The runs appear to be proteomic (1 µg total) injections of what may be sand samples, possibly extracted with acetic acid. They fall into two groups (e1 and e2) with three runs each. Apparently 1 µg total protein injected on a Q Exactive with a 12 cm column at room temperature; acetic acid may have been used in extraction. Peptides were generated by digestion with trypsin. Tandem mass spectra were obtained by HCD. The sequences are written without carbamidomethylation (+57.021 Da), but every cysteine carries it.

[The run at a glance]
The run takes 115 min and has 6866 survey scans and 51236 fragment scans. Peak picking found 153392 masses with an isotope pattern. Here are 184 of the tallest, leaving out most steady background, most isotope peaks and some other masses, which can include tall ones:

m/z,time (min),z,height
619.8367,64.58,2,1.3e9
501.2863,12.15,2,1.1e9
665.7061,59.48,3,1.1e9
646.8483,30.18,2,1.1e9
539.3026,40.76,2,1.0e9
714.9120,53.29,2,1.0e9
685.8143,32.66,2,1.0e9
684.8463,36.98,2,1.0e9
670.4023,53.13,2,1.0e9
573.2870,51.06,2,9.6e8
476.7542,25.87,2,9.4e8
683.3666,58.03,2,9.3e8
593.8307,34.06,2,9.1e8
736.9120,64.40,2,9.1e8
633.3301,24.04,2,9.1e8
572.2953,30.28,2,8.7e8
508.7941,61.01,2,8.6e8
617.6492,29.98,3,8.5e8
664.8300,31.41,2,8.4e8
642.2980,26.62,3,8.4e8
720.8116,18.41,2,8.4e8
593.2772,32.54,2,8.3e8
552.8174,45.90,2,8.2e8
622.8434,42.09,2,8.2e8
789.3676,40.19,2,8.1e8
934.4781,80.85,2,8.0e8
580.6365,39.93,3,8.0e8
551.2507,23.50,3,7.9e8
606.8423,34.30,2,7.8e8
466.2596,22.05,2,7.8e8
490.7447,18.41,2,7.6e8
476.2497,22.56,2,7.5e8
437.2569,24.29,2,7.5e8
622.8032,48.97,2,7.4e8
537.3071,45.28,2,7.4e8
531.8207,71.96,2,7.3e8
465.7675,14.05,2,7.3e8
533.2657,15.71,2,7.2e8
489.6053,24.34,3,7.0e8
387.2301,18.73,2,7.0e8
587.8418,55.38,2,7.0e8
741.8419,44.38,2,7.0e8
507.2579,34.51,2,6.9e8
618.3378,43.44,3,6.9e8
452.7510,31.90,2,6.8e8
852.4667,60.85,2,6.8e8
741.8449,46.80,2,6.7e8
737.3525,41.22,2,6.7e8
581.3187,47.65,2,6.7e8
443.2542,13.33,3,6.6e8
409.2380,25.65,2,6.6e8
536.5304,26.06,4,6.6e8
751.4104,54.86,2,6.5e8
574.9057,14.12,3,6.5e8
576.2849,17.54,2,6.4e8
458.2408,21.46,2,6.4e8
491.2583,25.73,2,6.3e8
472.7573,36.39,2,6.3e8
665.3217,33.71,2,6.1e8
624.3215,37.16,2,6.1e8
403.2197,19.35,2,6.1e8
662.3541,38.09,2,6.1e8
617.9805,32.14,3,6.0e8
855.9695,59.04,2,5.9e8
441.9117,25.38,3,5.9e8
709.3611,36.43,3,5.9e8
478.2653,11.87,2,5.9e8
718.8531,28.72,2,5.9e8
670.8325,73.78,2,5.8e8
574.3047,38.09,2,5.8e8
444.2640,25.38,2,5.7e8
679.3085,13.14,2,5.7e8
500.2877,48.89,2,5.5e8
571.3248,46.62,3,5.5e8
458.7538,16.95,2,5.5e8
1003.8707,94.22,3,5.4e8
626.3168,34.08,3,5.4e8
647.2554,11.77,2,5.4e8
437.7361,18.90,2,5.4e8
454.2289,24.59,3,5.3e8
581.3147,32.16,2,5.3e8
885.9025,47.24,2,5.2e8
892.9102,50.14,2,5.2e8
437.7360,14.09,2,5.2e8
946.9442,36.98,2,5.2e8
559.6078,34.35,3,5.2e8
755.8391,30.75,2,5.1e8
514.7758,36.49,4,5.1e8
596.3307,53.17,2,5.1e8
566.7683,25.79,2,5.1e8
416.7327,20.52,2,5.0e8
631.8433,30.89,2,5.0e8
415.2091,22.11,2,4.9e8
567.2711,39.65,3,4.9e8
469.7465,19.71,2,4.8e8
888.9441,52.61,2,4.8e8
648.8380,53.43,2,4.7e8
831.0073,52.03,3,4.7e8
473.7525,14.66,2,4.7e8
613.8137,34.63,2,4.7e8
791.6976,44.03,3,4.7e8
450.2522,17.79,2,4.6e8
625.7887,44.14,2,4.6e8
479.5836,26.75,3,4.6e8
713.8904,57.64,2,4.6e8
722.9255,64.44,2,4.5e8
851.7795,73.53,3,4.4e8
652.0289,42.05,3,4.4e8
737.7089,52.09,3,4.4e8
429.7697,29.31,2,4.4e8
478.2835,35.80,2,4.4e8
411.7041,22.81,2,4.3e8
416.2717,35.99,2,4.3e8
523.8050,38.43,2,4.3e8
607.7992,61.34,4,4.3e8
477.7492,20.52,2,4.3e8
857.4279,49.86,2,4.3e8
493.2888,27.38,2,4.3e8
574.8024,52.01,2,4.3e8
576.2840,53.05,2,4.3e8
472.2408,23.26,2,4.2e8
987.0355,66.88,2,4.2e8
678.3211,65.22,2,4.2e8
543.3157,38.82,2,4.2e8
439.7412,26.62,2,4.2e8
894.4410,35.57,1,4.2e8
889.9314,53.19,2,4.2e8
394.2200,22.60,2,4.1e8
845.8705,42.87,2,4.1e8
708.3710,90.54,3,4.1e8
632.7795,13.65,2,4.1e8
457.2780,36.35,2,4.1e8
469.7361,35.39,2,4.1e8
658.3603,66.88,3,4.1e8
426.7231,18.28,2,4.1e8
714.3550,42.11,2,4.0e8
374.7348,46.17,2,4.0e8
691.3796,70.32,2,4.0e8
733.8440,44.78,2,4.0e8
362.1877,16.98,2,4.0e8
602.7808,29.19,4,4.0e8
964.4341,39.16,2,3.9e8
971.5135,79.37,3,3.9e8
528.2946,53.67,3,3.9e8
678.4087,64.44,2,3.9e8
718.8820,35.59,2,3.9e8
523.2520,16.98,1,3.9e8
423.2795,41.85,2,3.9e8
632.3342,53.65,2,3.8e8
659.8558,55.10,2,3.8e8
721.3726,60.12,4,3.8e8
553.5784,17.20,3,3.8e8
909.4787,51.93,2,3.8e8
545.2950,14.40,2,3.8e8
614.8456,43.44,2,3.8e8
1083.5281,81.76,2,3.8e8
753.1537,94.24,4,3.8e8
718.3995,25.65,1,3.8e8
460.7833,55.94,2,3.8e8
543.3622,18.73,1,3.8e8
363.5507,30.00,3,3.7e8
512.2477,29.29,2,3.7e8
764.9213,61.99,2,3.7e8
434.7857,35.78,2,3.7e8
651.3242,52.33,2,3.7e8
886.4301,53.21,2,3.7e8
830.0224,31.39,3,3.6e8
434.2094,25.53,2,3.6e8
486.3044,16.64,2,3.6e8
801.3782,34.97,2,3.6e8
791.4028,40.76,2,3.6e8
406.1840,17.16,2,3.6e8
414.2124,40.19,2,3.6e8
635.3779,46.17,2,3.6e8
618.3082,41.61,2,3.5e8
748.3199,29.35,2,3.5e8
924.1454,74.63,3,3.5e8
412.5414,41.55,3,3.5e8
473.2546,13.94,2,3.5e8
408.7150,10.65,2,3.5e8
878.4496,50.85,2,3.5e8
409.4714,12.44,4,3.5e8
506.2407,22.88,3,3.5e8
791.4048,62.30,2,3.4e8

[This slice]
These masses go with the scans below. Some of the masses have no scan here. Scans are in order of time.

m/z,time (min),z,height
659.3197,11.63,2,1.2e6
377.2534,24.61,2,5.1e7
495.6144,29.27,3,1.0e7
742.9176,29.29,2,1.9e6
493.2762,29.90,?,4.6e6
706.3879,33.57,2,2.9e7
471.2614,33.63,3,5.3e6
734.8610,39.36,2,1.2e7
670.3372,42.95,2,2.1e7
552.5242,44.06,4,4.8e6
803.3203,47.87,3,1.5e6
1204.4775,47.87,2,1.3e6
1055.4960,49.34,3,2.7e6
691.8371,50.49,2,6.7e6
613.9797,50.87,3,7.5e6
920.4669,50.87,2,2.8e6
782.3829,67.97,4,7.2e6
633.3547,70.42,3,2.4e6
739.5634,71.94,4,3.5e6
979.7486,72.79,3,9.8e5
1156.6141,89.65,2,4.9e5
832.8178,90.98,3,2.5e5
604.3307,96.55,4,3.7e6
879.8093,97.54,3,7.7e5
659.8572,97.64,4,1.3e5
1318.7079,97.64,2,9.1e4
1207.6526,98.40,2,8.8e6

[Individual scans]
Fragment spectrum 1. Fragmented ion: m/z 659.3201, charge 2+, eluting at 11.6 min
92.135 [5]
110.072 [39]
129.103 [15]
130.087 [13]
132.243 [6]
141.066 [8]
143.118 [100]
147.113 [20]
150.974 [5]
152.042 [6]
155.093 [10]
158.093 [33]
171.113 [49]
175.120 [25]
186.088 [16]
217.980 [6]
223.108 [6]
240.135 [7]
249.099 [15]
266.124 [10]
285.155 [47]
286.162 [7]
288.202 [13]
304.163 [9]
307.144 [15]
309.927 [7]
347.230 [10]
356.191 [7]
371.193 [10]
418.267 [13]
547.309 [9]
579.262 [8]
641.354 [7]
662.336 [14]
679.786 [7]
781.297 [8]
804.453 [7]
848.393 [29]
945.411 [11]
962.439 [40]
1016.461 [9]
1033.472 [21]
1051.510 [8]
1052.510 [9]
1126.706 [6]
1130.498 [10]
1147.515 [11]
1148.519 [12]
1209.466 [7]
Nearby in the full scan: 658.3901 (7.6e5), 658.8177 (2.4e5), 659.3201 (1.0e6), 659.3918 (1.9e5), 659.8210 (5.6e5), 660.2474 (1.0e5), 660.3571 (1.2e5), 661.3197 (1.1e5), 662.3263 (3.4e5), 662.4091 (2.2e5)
Interpreted peaks:
a2 143.118
b2 171.113
b3 285.155
y9 962.439
int. NA-CO 158.093
y8 848.393
y10 1033.472
y1 147.113
int. NA 186.088
y1-H2O 129.103
y6 662.336
y1-NH3 130.087
y4 418.267
y11 13C 1148.519
y9-NH3 945.411
y11 1147.515
y11-NH3 1130.498
y3 347.230
y5 547.309
y10-NH3 1016.461
b4 356.191
Best candidate: AVNANGEDEATVK, high

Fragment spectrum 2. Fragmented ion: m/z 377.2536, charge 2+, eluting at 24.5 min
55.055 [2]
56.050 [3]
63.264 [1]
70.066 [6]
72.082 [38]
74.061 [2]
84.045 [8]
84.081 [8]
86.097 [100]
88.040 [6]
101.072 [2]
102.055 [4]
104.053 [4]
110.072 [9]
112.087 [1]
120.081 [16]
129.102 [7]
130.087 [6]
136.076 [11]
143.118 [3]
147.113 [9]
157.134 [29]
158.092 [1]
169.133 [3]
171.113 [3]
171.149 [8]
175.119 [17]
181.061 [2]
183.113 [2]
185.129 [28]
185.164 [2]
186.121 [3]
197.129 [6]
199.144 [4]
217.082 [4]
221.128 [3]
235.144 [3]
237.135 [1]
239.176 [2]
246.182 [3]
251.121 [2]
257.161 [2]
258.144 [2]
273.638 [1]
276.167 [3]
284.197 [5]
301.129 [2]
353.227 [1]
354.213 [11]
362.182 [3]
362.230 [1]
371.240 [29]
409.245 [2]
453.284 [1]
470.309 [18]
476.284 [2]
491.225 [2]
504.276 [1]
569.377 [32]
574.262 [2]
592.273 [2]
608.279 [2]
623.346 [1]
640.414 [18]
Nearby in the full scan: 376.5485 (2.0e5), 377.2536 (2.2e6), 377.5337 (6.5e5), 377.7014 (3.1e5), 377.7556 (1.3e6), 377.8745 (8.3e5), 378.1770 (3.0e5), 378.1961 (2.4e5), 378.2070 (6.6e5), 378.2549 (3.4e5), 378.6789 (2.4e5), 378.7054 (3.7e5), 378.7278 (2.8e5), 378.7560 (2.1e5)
Interpreted peaks:
Imm-L/I 86.097
Imm-V 72.082
y5 569.377
y3 371.240
a2 157.134
b2 185.129
y4 470.309
y6 640.414
y1 175.119
y3-NH3 354.213
int. VV-CO 171.149
Imm-P 70.066
int. VP 197.129
b3 284.197
int. VV 199.144
int. VP-CO 169.133
int. AV-CO 143.118
int. AV 171.113
y2-NH3 257.161
y1-NH3 158.092
y3-H2O 353.227
y4-NH3 453.284
Imm-R-NH3 112.087
Best candidate: LAVVPVR, medium

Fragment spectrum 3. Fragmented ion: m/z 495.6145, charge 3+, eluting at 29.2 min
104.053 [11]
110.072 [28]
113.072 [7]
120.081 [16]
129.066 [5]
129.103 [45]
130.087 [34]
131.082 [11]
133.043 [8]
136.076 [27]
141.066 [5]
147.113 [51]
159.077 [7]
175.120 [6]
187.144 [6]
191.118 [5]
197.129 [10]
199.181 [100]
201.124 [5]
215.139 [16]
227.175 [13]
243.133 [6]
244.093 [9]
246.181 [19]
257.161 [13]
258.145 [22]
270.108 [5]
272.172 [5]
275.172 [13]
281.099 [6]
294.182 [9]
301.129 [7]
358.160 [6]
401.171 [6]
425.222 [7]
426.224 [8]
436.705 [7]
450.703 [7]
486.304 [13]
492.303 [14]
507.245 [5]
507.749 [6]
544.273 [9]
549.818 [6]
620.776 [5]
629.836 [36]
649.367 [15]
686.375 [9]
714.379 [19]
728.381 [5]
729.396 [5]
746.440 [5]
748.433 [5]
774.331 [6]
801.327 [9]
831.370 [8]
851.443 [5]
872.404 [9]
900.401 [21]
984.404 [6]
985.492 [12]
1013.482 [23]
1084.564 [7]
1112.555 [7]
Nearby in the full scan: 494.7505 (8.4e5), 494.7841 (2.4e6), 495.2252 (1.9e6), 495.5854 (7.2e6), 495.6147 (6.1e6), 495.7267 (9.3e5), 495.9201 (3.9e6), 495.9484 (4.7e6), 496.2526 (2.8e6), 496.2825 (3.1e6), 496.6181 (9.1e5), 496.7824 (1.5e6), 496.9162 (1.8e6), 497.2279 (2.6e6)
Interpreted peaks:
a2 199.181
y1 147.113
y1-H2O 129.103
y12++ 629.836
y1-NH3 130.087
y2 246.181
y10++ 492.303
b2 227.175
y13++ 686.375
Imm-C(cam) 133.043
y11++ 549.818
Best candidate: LICDGRPASGVLVK, fairly high

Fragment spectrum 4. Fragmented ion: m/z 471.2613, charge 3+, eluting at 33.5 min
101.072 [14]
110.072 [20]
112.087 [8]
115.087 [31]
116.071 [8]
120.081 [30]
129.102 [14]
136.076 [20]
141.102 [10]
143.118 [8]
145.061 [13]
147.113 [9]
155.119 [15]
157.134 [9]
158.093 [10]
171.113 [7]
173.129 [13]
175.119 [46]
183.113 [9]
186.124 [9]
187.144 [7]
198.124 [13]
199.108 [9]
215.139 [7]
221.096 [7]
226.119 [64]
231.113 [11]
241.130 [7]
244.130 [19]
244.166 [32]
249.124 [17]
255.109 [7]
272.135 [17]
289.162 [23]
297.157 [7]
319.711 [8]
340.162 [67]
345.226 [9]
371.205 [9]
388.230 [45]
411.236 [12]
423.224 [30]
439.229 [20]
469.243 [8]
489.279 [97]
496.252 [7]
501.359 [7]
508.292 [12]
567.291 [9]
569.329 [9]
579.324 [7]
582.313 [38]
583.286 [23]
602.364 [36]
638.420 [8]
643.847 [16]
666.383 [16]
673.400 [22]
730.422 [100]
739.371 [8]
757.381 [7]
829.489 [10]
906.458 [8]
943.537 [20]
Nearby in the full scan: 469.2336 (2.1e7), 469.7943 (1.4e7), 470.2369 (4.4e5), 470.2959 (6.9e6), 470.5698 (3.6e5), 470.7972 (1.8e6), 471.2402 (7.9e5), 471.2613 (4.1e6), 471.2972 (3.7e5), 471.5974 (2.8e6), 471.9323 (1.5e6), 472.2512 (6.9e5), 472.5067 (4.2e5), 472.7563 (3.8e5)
Interpreted peaks:
y7 730.422
y4 489.279
int. PQN 340.162
b3-H2O 226.119
y1 175.119
y3 388.230
y5 602.364
y2 289.162
b6 583.286
y6 673.400
y9 943.537
int. VPQN 439.229
b3 244.130
y2-NH3 272.135
Imm-Q 101.072
b2 145.061
y8 829.489
y1-NH3 158.093
y3-NH3 371.205
int. PQNVGA 567.291
b8 739.371
b5 469.243
Imm-R-NH3 112.087
int. PQNVG 496.252
int. LT 215.139
int. LT-CO 187.144
Best candidate: SGVPQNVGALTVNR, high

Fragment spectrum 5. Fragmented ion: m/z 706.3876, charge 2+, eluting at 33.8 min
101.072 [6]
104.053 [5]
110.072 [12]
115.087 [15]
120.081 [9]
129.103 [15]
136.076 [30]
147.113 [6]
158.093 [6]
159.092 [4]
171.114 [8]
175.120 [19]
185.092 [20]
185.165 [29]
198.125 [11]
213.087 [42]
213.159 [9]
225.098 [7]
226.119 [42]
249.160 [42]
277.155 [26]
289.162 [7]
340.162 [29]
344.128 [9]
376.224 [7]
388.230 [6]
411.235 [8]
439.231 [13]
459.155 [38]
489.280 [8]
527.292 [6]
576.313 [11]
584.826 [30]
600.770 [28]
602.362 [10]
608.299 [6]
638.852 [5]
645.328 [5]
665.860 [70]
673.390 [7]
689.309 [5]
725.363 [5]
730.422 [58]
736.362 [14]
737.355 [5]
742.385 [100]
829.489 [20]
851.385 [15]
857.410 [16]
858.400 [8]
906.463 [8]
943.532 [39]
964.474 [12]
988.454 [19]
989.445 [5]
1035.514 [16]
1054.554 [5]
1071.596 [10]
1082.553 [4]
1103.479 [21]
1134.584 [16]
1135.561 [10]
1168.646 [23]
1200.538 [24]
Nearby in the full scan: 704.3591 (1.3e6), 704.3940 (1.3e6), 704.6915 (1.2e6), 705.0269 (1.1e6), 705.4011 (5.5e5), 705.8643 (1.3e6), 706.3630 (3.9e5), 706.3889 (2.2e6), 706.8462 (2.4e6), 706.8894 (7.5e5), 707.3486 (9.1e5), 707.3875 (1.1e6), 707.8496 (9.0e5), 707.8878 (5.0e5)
Same neutral mass as scan 4, in a different charge state and at about the same time. Shared peaks include scan 4's y1, y2, y3, y4, y5, y7, y8 and y9.
Interpreted peaks:
y7 730.422
b3-H2O 226.119
y9 943.532
y11++ 584.826
int. PQN 340.162
y11 1168.646
y8 829.489
y1 175.120
int. VPQN 439.231
y11-NH3++ 576.313
y5 602.362
y10 1071.596
y4 489.280
b10-NH3 906.463
y2 289.162
Imm-Q 101.072
y1-NH3 158.093
y3 388.230
y10-H2O++ 527.292
Best candidate: SGVPQNVGALTVNR, high
Probable co-eluting peptide: IVPDMDPEQVNR/2 at m/z 706.85, with b2 213.159, y5 645.328, y6 742.385, y7 857.410, y8 988.454, y9 1103.479, y10 1200.538

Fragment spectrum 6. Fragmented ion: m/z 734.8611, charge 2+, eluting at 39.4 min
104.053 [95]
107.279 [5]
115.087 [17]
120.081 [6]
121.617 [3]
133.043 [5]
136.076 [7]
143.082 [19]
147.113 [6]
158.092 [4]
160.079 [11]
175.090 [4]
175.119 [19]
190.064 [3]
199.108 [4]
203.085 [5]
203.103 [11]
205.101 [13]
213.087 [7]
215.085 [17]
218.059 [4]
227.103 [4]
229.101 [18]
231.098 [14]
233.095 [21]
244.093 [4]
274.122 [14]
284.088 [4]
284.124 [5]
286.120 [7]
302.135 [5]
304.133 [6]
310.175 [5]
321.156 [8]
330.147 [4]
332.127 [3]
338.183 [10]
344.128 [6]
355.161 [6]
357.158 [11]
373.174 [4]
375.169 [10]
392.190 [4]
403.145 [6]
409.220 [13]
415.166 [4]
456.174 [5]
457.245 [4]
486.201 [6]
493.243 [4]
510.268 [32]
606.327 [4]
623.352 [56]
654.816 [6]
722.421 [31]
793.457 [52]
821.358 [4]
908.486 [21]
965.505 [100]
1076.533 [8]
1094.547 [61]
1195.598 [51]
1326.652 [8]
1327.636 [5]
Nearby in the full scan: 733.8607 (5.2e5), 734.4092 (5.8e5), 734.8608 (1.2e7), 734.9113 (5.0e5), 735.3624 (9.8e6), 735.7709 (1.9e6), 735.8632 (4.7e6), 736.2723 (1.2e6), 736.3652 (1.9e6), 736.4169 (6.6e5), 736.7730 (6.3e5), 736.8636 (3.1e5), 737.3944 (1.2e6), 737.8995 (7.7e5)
Interpreted peaks:
y9 965.505
Imm-M 104.053
y10 1094.547
y5 623.352
y7 793.457
y11 1195.598
y4 510.268
y6 722.421
y8 908.486
int. MT 233.095
y1 175.119
b2 143.082
a2 115.087
int. MT-H2O 215.085
b3 274.122
int. TE 231.098
int. MT-CO 205.101
y3 409.220
int. TE-CO 203.103
b4-H2O 357.158
y2 338.183
b4 375.169
y10-H2O 1076.533
y2-NH3 321.156
int. AMT-H2O 286.120
Imm-Y 136.076
int. TE-H2O 213.087
y12-H2O++ 654.816
b5-H2O 486.201
int. AMT 304.133
int. TEGD 403.145
int. AM 203.085
y4-NH3 493.243
int. GDA 244.093
y1-NH3 158.092
y3-NH3 392.190
int. AM-CO 175.090
y5-NH3 606.327
Best candidate: AAMTEGDAVITAYR, high

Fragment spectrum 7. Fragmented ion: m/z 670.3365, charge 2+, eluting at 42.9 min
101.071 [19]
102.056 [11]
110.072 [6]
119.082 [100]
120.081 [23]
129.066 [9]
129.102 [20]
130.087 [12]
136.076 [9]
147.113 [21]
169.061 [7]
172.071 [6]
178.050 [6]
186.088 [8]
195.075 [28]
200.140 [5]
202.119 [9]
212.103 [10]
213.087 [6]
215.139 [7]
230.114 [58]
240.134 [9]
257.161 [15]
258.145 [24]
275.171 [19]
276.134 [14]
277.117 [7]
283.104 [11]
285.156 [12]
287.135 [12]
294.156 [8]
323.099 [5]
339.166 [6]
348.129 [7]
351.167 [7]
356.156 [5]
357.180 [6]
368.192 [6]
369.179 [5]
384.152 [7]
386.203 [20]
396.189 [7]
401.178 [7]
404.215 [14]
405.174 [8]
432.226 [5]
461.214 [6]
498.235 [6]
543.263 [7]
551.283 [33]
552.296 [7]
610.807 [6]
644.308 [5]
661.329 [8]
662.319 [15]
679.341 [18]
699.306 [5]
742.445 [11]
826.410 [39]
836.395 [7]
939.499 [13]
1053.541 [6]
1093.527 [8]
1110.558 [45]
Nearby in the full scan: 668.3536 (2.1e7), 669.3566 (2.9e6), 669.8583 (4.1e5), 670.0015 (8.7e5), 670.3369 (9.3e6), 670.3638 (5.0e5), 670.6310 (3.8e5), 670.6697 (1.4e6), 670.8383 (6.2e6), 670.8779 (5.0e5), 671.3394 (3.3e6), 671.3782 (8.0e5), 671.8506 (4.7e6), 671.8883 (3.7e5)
Interpreted peaks:
b2 230.114
y9 1110.558
y6 826.410
y4 551.283
y2-NH3 258.145
Imm-F 120.081
y1 147.113
y1-H2O 129.102
y3-H2O 386.203
y2 275.171
Imm-Q 101.071
y5 679.341
y2-H2O 257.161
y5-NH3 662.319
int. FQ 276.134
y3 404.215
y7 939.499
y1-NH3 130.087
int. GNL 285.156
b3 287.135
Imm-E 102.056
b2-H2O 212.103
a2 202.119
int. QFE 405.174
b6 661.329
int. QG 186.088
y9-NH3 1093.527
b4-NH3 384.152
int. FE 277.117
b4 401.178
int. GN 172.071
b2-NH3 213.087
y8 1053.541
y10-H2O++ 610.807
b6-NH3 644.308
int. GNLF 432.226
Best candidate: TQGNLFQFEQK, high

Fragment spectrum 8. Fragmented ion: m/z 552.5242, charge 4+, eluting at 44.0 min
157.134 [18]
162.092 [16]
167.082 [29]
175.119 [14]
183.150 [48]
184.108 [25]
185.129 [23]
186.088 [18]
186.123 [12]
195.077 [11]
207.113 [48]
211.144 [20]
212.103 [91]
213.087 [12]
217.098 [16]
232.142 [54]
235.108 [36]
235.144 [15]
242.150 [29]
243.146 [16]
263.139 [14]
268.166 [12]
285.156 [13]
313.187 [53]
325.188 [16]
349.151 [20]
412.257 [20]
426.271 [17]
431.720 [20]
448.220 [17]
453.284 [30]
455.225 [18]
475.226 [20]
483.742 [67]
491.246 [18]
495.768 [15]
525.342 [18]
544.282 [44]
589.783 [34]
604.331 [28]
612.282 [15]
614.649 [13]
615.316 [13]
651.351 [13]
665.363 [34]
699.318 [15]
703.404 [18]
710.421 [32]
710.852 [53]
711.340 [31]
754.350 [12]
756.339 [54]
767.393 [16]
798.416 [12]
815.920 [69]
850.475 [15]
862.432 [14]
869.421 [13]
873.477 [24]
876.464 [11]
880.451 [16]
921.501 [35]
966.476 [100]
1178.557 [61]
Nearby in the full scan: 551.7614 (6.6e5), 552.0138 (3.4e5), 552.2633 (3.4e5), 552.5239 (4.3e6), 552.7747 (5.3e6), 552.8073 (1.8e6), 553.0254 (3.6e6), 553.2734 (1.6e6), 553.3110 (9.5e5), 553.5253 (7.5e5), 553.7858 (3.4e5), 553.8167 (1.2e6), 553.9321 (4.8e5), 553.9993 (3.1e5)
Interpreted peaks:
y9 966.476
int. PN 212.103
y16++ 815.920
y9++ 483.742
y11 1178.557
y7 756.339
y2 232.142
y14++ 710.852
int. PI-CO 183.150
a2 207.113
y16+++ 544.282
b2 235.108
y11++ 589.783
int. PIGGK 453.284
int. PN-CO 184.108
y4 475.226
int. PI 211.144
y13+++ 455.225
int. NPI 325.188
int. GGK 243.146
y15++ 767.393
b2-H2O 217.098
y6 699.318
y5 612.282
y1 175.119
y18+++ 614.649
y8 869.421
int. PD 213.087
int. PIG 268.166
int. GK 186.123
Best candidate: FSMPNPIGGKPDPLGSHQDGR, high

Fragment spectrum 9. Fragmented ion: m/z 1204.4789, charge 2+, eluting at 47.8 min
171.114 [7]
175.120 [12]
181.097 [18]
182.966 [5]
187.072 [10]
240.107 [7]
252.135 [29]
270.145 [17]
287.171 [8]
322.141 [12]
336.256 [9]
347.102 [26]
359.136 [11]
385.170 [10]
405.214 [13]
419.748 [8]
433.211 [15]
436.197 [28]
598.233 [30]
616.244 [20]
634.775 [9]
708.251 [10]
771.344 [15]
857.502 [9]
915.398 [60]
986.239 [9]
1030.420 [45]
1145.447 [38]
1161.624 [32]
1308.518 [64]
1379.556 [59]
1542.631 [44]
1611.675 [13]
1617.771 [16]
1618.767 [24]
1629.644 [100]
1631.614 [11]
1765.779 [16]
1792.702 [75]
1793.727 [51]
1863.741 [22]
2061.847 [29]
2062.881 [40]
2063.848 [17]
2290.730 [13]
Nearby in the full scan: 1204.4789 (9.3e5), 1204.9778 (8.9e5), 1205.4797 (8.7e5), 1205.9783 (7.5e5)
Interpreted peaks:
y14 1629.644
y15 1792.702
y11 1308.518
y8 915.398
y12 1379.556
y9 1030.420
y13 1542.631
y10 1145.447
b6-H2O 598.233
y18 2061.847
int. PTA-H2O 252.135
y3 436.197
b3 347.102
y16 1863.741
b6 616.244
int. PTA 270.145
y6 771.344
int. PTAY 433.211
y1 175.120
int. AYS 322.141
int. CPT 359.136
b2 187.072
Best candidate: DACPTAYSYAYDDGSSTFTCR, high

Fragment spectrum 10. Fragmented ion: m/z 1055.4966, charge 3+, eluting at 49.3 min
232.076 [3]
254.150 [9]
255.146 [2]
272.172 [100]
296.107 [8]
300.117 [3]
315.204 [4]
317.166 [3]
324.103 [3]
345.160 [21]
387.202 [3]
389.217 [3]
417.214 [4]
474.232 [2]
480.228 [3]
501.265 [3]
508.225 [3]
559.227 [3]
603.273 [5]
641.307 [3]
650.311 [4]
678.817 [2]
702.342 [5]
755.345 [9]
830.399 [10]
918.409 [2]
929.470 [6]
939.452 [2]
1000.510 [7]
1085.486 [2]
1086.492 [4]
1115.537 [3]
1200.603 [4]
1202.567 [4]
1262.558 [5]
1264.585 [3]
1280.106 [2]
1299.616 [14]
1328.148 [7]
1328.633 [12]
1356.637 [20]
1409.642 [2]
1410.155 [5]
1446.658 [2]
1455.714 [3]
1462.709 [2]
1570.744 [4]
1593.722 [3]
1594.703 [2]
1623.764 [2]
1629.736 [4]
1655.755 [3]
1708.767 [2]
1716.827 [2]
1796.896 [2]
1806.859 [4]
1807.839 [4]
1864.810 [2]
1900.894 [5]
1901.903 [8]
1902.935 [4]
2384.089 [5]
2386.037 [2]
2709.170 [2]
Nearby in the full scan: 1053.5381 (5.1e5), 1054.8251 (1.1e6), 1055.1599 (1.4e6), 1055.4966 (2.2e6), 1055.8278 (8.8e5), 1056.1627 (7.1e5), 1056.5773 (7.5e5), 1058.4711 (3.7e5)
Interpreted peaks:
y2 272.172
b3 345.160
y13 1356.637
y12 1299.616
y7 830.399
int. PVG 254.150
y19 13C 1901.903
int. CY-CO 296.107
y9 1000.510
y26++ 1328.148
y8 929.470
y5 603.273
y19 1900.894
y23-H2O 2384.089
y6 702.342
y27++ 13C 1410.155
b11 1262.558
y11 1202.567
y12++ 650.311
b17 1806.859
int. YPVG 417.214
int. CY 324.103
y12-H2O++ 641.307
a3 317.166
b4 508.225
int. AC 232.076
y3 387.202
y10 1115.537
a4 480.228
int. PSD 300.117
y14 1455.714
b14 1593.722
y27++ 1409.642
y2-NH3 255.146
y4 474.232
b13 1446.658
y17 1716.827
y13++ 678.817
Best candidate: IACYPVGSYHNPSFGGVGPSDAVQVESDPR as its M+2 isotope, medium; IACYPVGSYHN(deam)PSFGGVGPSDAVQVESDPR as its M+1 isotope, very low

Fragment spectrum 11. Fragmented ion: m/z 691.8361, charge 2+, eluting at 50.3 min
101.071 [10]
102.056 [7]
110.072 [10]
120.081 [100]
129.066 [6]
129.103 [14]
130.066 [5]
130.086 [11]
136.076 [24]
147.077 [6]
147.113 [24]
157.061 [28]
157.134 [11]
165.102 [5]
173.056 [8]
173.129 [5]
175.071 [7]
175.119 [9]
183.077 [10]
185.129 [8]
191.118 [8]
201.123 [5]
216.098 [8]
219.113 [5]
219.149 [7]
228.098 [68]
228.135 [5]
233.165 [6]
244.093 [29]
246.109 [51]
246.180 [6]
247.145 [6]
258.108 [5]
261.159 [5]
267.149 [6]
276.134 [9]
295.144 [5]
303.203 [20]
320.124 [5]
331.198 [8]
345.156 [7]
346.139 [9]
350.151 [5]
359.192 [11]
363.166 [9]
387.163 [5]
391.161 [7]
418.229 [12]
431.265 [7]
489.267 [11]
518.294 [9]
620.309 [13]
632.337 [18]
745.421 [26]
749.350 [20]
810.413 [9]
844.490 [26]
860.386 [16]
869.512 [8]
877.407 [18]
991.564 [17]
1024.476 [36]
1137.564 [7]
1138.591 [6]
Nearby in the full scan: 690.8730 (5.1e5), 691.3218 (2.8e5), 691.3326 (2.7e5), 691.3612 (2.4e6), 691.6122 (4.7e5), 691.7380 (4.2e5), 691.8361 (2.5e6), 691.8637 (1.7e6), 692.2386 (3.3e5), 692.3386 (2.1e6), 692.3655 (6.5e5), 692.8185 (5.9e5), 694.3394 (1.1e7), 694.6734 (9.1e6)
Interpreted peaks:
Imm-F 120.081
b3-H2O 228.098
b3 246.109
y9 1024.476
b2-H2O 157.061
y1 147.113
y3 303.203
y7 749.350
y8 877.407
y8-NH3 860.386
y1-H2O 129.103
y6 620.309
y4 418.229
y1-NH3 130.086
b4 359.192
y5 489.267
int. AL-CO 157.134
Imm-Q 101.071
int. FQ 276.134
int. AL 185.129
a4 331.198
Imm-E 102.056
b2 175.071
y10 1137.564
int. LF-CO 233.165
a2 147.077
y2 246.180
int. LF 261.159
int. QE 258.108
Best candidate: SSALFQEMADGVK, high
Probable co-eluting peptide: GDAFFVINSGQVK/2 at m/z 691.36, with b2 173.056, b3 244.093, b4 391.161, y5 518.294, y6 632.337, y7 745.421, y8 844.490, y9 991.564

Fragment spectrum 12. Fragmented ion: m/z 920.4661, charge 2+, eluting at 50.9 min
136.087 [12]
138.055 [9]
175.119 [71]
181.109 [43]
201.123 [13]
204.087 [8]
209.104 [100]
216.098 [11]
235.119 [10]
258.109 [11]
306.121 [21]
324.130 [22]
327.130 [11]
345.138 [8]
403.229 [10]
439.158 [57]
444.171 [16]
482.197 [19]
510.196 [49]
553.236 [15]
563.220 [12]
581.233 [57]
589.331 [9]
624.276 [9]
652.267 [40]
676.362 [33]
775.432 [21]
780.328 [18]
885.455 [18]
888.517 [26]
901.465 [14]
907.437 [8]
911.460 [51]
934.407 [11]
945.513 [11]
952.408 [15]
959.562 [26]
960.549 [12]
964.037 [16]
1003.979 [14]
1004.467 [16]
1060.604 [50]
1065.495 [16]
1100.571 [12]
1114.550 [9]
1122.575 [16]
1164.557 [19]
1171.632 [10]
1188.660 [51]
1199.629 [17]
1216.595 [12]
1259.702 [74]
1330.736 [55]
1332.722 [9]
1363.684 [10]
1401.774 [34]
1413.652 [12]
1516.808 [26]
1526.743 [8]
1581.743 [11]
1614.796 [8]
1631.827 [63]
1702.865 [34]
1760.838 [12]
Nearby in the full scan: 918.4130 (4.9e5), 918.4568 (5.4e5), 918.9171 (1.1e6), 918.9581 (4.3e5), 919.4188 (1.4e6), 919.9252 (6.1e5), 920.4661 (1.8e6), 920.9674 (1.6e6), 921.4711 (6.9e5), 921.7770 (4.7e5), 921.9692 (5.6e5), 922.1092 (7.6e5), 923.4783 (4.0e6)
Interpreted peaks:
b2 209.104
y12 1259.702
y1 175.119
y16 1631.827
b6 581.233
b4 439.158
y13 1330.736
parent-H2O++ 911.460
y11 1188.660
y10 1060.604
b5 510.196
a2 181.109
b7 652.267
y17 1702.865
y14 1401.774
y6 676.362
y9 959.562
y8 888.517
y15 1516.808
b3 324.130
b3-H2O 306.121
y7 775.432
b12 1164.557
a5 482.197
b8 780.328
b11 1065.495
b10 952.408
a6 553.236
b6-H2O 563.220
int. DAA 258.109
b10-H2O 934.407
y11-NH3 1171.632
y3 403.229
a7 624.276
y5 589.331
y16-NH3 1614.796
Best candidate: HADDAAAQTALVSSVLDR, high

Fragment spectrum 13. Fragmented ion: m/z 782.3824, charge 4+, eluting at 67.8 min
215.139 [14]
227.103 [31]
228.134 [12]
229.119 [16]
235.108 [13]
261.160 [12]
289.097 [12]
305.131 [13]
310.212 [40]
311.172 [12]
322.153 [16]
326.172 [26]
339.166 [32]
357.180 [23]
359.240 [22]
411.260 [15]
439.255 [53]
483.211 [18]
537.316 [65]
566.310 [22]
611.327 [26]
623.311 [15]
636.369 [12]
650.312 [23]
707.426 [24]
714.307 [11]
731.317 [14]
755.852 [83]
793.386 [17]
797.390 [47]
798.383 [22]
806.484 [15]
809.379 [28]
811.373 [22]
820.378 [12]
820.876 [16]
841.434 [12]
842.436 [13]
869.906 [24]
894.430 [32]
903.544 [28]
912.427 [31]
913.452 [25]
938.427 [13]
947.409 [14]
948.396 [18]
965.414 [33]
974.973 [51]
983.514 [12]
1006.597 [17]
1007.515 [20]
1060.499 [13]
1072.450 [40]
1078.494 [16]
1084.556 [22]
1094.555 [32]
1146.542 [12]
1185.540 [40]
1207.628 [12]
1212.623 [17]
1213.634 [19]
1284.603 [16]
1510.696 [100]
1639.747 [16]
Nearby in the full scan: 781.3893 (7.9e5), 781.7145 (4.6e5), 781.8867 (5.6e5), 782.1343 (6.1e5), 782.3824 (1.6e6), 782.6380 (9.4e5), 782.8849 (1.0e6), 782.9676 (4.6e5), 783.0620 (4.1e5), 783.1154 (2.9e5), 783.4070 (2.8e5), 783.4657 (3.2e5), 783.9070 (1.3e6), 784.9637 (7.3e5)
Interpreted peaks: nothing assigned
Best candidate: no reliable match
Some peaks fit a peptide that may have been co-isolated: YASICQANGLVPIVEPEVLCDGEHDLAR/4 at m/z 782.13, with b2 235.108, y3 359.240, y5 611.327, y7 797.390, b9 965.414, y9 1072.450, b10 1078.494, y10 1185.540, y11 1284.603, y13 1510.696, y14 1639.747

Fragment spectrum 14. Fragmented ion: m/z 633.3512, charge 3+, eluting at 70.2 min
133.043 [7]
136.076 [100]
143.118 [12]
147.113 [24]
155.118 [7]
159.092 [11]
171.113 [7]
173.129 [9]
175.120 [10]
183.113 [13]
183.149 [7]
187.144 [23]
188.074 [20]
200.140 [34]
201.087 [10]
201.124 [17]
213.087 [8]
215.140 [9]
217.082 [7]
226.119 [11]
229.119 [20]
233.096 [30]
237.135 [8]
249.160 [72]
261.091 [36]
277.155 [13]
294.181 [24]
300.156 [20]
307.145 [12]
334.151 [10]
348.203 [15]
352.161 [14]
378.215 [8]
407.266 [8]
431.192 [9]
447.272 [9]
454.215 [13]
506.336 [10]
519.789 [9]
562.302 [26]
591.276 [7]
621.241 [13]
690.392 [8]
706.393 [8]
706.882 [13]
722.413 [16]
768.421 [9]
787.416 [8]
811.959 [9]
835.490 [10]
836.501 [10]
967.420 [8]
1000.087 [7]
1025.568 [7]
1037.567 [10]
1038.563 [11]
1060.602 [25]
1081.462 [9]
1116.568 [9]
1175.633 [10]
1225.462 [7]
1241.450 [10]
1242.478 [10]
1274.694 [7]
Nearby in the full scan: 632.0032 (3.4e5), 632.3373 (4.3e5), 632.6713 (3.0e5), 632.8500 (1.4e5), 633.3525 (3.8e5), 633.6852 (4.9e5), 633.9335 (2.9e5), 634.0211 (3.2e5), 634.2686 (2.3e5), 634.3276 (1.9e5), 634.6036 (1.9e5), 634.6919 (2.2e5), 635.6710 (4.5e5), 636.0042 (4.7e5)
Interpreted peaks:
Imm-Y 136.076
a2 249.160
int. PLHVD 562.302
y9 1060.602
y1 147.113
y2 294.181
y6 722.413
int. PLH 348.203
int. HVD 352.161
b2 277.155
y4 506.336
y7 13C 836.501
y7 835.490
y10 1175.633
int. PLHV 447.272
y3 407.266
y12++ 706.393
y11 1274.694
Best candidate: LYPLHVDPQLTDVLFK, high

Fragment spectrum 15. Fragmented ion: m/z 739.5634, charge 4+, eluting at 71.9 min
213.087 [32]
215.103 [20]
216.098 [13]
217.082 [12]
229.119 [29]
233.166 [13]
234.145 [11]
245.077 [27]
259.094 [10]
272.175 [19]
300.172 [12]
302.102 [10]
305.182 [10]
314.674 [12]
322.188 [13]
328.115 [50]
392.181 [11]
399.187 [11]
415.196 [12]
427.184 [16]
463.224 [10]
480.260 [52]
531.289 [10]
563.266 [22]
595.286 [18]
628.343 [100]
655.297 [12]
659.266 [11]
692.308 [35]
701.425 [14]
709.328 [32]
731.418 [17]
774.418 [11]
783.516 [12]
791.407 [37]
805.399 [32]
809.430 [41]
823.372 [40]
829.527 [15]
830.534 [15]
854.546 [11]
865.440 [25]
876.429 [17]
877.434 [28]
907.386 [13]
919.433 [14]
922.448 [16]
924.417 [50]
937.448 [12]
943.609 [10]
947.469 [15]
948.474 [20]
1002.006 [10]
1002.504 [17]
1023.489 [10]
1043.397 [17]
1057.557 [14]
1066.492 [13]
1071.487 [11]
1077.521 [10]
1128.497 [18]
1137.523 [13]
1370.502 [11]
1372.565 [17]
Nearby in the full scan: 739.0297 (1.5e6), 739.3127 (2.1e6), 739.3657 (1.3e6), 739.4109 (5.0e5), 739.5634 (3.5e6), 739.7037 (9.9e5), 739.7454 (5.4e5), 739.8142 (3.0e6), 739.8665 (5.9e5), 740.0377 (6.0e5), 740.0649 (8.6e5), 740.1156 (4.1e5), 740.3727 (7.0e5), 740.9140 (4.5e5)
Interpreted peaks:
y4 480.260
int. DPD 328.115
y8 924.417
y7 823.372
y6-NH3 692.308
y6 709.328
a2 272.175
y10 1128.497
y5 595.286
y12 1372.565
b9 1043.397
int. PDDV 427.184
y8-NH3 907.386
y2 322.188
int. PDDVLD 655.297
b2 300.172
b3 415.196
y9 1071.487
b12 1370.502
b5 659.266
y4-NH3 463.224
Best candidate: LWDEDDGPDPDDVLDEGFTNNDGTFR as its M+1 isotope, high

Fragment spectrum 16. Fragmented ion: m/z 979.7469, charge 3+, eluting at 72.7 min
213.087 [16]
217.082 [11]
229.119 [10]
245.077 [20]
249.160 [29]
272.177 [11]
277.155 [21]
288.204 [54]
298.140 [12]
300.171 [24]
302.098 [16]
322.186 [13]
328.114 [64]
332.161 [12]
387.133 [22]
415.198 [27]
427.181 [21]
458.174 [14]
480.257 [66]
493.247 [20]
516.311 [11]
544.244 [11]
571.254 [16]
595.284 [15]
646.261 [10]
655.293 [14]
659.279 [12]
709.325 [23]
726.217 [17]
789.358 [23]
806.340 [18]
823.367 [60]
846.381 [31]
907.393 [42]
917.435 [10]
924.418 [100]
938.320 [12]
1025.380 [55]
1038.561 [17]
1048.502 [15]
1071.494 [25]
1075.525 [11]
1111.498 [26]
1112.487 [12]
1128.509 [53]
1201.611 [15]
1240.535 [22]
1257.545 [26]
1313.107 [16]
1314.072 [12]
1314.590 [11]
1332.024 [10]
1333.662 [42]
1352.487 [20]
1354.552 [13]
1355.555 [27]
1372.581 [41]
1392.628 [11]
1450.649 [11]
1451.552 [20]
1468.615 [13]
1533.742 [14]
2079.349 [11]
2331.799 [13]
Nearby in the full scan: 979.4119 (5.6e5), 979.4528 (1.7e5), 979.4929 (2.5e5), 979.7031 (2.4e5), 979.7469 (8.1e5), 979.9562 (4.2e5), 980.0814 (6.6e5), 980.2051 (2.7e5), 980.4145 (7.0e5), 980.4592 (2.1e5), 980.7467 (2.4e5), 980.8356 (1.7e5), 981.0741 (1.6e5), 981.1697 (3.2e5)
Interpreted peaks: nothing assigned
Best candidate: no reliable match

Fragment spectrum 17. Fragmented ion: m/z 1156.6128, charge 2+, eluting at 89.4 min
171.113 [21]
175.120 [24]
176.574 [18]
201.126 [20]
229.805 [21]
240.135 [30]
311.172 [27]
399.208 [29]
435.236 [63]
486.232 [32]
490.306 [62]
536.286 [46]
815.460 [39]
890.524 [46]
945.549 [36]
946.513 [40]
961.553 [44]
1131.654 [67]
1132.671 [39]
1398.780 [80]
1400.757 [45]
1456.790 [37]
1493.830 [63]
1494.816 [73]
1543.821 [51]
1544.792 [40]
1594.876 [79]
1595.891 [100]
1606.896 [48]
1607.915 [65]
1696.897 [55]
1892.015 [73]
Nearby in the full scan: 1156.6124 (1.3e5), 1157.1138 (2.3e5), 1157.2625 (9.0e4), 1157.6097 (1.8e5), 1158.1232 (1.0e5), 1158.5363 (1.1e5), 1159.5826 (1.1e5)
Interpreted peaks:
y17 1892.015
y10 1131.654
y3 435.236
y13 1493.830
y14 1606.896
y7 890.524
y4 536.286
y8 961.553
y17++ 946.513
b3-H2O 240.135
int. PGML 399.208
y1 175.120
b2 201.126
Best candidate: ISGYPGMLNTFGIAQLLTPYR, high

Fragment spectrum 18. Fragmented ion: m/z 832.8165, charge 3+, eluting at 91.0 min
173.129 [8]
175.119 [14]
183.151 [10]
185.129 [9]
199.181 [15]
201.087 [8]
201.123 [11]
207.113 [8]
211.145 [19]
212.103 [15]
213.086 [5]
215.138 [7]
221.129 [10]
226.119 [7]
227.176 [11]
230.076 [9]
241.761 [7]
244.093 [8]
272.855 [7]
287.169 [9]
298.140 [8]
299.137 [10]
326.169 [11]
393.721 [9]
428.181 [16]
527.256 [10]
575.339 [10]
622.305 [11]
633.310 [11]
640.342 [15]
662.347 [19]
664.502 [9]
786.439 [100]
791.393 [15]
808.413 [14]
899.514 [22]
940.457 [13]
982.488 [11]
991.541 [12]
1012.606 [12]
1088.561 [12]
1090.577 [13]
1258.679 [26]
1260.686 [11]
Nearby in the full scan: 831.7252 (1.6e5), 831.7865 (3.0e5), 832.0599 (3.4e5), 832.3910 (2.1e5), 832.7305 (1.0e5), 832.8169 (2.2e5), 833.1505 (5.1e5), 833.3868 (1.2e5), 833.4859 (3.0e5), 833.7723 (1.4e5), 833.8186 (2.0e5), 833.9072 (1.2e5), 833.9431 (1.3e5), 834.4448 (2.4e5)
Interpreted peaks:
y7 786.439
b12 1258.679
y8 899.514
b6 662.347
int. PL 211.145
b7 791.393
a2 199.181
int. PN 212.103
b10 1088.561
y9 1012.606
b2 227.176
int. LS 201.123
y5 575.339
int. PNS 299.137
int. PL-CO 183.151
y7++ 393.721
int. LS-CO 173.129
Best candidate: LLSGYQEPLSIGLLLIPNSEVLK, fairly high

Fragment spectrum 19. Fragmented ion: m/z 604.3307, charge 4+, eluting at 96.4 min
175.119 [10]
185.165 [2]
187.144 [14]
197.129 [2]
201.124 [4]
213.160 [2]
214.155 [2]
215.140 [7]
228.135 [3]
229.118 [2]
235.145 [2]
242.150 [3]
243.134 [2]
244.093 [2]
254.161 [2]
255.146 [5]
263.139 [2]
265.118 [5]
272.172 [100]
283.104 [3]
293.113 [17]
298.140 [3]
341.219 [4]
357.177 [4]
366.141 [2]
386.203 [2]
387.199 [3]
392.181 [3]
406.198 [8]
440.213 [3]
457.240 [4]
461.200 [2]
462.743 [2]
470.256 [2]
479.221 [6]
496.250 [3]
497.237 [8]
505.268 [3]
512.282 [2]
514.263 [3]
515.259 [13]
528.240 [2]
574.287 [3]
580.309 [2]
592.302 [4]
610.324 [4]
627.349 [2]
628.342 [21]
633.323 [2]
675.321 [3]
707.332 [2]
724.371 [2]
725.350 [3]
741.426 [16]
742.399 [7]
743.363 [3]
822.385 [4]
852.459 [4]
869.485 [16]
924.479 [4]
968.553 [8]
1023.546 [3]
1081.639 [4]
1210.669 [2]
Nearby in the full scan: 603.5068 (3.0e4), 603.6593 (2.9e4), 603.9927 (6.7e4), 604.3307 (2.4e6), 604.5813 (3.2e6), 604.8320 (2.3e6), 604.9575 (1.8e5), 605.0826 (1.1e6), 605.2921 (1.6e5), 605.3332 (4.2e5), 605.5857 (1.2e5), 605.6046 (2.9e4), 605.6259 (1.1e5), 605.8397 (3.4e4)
Interpreted peaks:
y2 272.172
y5 628.342
int. YE 293.113
y7 869.485
y6 741.426
a2 187.144
y4 515.259
y1 175.119
b6-NH3 497.237
int. YEL 406.198
y8 968.553
b2 215.140
y2-NH3 255.146
int. YE-CO 265.118
b10-H2O 924.479
b7-NH3 610.324
int. LVQ 341.219
int. LS 201.124
y9 1081.639
y7-NH3 852.459
b5 457.240
int. IQD 357.177
b6-H2O 496.250
int. VYE 392.181
b6 514.263
int. VYEL 505.268
b8-NH3 725.350
int. VQ 228.135
b5-NH3 440.213
b11-H2O 1023.546
y3 387.199
int. QL 242.150
b7 627.349
int. EL 243.134
int. VY-CO 235.145
int. ID 229.118
int. QD 244.093
int. LV-CO 185.165
int. QL-CO 214.155
int. LV 213.160
b2-H2O 197.129
int. VY 263.139
b4 386.203
b8-H2O 724.371
y2-H2O 254.161
Best candidate: TLGNAGIDLSVYELVQLIQDPR, low; TLGNAGIDLSVYELVQIIQDPR, low

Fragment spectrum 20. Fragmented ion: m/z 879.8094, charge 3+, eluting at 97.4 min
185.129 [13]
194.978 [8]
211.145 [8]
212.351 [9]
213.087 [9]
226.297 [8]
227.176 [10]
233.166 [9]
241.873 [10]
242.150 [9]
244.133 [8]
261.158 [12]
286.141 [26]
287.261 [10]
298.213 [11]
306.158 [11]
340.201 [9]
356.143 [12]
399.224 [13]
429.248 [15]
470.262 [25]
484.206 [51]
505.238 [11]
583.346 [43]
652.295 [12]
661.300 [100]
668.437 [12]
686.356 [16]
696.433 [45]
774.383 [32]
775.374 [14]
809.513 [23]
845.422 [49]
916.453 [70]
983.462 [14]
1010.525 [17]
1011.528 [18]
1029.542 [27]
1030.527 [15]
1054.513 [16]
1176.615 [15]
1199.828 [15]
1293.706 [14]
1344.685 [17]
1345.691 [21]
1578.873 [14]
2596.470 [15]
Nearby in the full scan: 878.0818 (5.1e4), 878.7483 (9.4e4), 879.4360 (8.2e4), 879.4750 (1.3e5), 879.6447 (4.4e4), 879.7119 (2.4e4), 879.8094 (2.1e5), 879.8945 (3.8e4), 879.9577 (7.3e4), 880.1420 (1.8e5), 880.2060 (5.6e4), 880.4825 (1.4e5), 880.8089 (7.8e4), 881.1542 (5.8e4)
Interpreted peaks:
y5 661.300
y8 916.453
int. PDGVD 484.206
y7 845.422
b7 696.433
b6 583.346
y6 774.383
y9 1029.542
int. LGD 286.141
b5 470.262
b8 809.513
y9-H2O 1011.528
int. PAFL 429.248
y10 1176.615
int. ILGD 399.224
b2 185.129
int. FL 261.158
int. PEE 356.143
a7 668.437
b3 298.213
y2 306.158
int. IL 227.176
int. FL-CO 233.166
int. PD 213.087
int. IP 211.145
Best candidate: AILGDIIIPDGVDPAFLAALPEEMR as its M+1 isotope, high

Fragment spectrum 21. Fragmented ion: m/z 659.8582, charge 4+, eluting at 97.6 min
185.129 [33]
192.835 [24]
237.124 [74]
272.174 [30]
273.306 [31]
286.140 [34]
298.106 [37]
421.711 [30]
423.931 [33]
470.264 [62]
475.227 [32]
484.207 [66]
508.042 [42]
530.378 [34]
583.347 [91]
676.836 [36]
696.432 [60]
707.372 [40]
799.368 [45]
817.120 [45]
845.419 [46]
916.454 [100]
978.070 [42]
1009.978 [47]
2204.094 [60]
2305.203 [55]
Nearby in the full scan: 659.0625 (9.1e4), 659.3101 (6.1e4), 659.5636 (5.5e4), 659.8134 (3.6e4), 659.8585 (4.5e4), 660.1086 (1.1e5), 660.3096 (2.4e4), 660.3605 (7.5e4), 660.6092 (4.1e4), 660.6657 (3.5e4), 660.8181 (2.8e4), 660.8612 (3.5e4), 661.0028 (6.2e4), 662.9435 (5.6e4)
Interpreted peaks:
y8 916.454
b6 583.347
int. PDGVD 484.207
b5 470.264
b7 696.432
y7 845.419
int. LGD 286.140
b2 185.129
Best candidate: AILGDIIIPDGVDPAFLAALPEEMR, fairly high

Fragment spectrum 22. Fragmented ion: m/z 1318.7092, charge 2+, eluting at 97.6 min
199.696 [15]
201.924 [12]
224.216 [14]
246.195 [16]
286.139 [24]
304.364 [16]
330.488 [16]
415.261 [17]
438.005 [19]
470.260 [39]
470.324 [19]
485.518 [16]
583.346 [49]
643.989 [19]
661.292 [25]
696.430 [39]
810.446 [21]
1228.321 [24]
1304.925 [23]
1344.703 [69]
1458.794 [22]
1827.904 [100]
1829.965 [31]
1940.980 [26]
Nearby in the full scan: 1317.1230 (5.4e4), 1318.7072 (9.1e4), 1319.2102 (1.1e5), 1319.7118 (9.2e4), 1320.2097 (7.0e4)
Same neutral mass as scan 21, in a different charge state and at about the same time. The peaks in common include that scan's b5, b6 and b7.
Interpreted peaks:
y17 1827.904
y12 1344.703
b6 583.346
b5 470.260
b7 696.430
y18 1940.980
y5 661.292
int. LGD 286.139
Best candidate: AILGDIIIPDGVDPAFLAALPEEMR, fairly high

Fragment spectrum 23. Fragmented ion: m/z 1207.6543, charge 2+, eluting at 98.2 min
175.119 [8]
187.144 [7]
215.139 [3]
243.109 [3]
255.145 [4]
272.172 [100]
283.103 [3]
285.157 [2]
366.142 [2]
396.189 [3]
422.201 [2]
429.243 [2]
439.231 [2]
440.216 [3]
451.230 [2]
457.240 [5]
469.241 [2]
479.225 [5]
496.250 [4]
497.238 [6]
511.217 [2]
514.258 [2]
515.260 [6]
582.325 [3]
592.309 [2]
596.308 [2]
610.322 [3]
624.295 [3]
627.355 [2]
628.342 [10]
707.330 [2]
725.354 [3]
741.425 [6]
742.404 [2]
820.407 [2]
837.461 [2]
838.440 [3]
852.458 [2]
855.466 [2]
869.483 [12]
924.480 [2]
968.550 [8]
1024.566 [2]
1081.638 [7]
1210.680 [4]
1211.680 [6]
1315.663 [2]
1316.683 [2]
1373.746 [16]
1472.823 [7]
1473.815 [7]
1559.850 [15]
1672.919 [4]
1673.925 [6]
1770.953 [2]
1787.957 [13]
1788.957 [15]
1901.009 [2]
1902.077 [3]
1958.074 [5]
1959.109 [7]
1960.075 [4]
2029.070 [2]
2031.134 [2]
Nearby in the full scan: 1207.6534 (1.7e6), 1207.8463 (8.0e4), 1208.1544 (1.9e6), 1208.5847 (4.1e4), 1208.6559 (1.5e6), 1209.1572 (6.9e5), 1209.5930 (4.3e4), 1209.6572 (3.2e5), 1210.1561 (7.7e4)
Interpreted peaks:
y2 272.172
y11 1373.746
y15 13C 1788.957
y13 1559.850
y15 1787.957
y7 869.483
y5 628.342
y1 175.119
y8 968.550
y12 13C 1473.815
a2 187.144
y9 1081.638
y12 1472.823
y4 515.260
b6-NH3 497.238
y6 741.425
y14 13C 1673.925
y10 13C 1211.680
b5 457.240
y17 1958.074
b6-H2O 496.250
y14 1672.919
y10 1210.680
y2-NH3 255.145
b7-NH3 610.322
b9-NH3 838.440
b8-NH3 725.354
int. GNA 243.109
b2 215.139
b5-NH3 440.216
b5-H2O 439.231
b10-H2O 924.480
y18 2029.070
y16 1901.009
b7 627.355
b9-H2O 837.461
y7-NH3 852.458
int. LGN 285.157
y15-NH3 1770.953
b9 855.466
a5 429.243
b6 514.258
b13-H2O 1315.663
Best candidate: TLGNAGIDLSVYELVQLIQDPR, low; TLGNAGIDLSVYELVQIIQDPR, low

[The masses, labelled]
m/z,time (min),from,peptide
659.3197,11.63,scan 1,AVNANGEDEATVK
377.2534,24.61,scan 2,LAVVPVR (uncertain)
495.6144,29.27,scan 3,LICDGRPASGVLVK
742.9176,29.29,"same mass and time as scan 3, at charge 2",LICDGRPASGVLVK
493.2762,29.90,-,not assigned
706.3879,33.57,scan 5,SGVPQNVGALTVNR
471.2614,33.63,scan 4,SGVPQNVGALTVNR
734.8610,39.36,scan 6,AAMTEGDAVITAYR
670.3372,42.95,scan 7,TQGNLFQFEQK
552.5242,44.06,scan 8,FSMPNPIGGKPDPLGSHQDGR
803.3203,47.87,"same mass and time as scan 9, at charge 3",DACPTAYSYAYDDGSSTFTCR
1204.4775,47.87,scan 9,DACPTAYSYAYDDGSSTFTCR
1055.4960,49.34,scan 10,IACYPVGSYHNPSFGGVGPSDAVQVESDPR as its M+2 isotope (uncertain)
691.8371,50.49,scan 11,SSALFQEMADGVK
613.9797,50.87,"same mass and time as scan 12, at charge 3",HADDAAAQTALVSSVLDR
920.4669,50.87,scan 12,HADDAAAQTALVSSVLDR
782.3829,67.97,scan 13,not assigned
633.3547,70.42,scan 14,LYPLHVDPQLTDVLFK
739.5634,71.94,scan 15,LWDEDDGPDPDDVLDEGFTNNDGTFR as its M+1 isotope
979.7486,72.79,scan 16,not assigned
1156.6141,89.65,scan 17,ISGYPGMLNTFGIAQLLTPYR
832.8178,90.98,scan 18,LLSGYQEPLSIGLLLIPNSEVLK
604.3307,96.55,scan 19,TLGNAGIDLSVYELVQLIQDPR (I or L uncertain)
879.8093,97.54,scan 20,AILGDIIIPDGVDPAFLAALPEEMR as its M+1 isotope
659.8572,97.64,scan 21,AILGDIIIPDGVDPAFLAALPEEMR
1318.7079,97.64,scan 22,AILGDIIIPDGVDPAFLAALPEEMR
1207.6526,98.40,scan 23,TLGNAGIDLSVYELVQLIQDPR (I or L uncertain)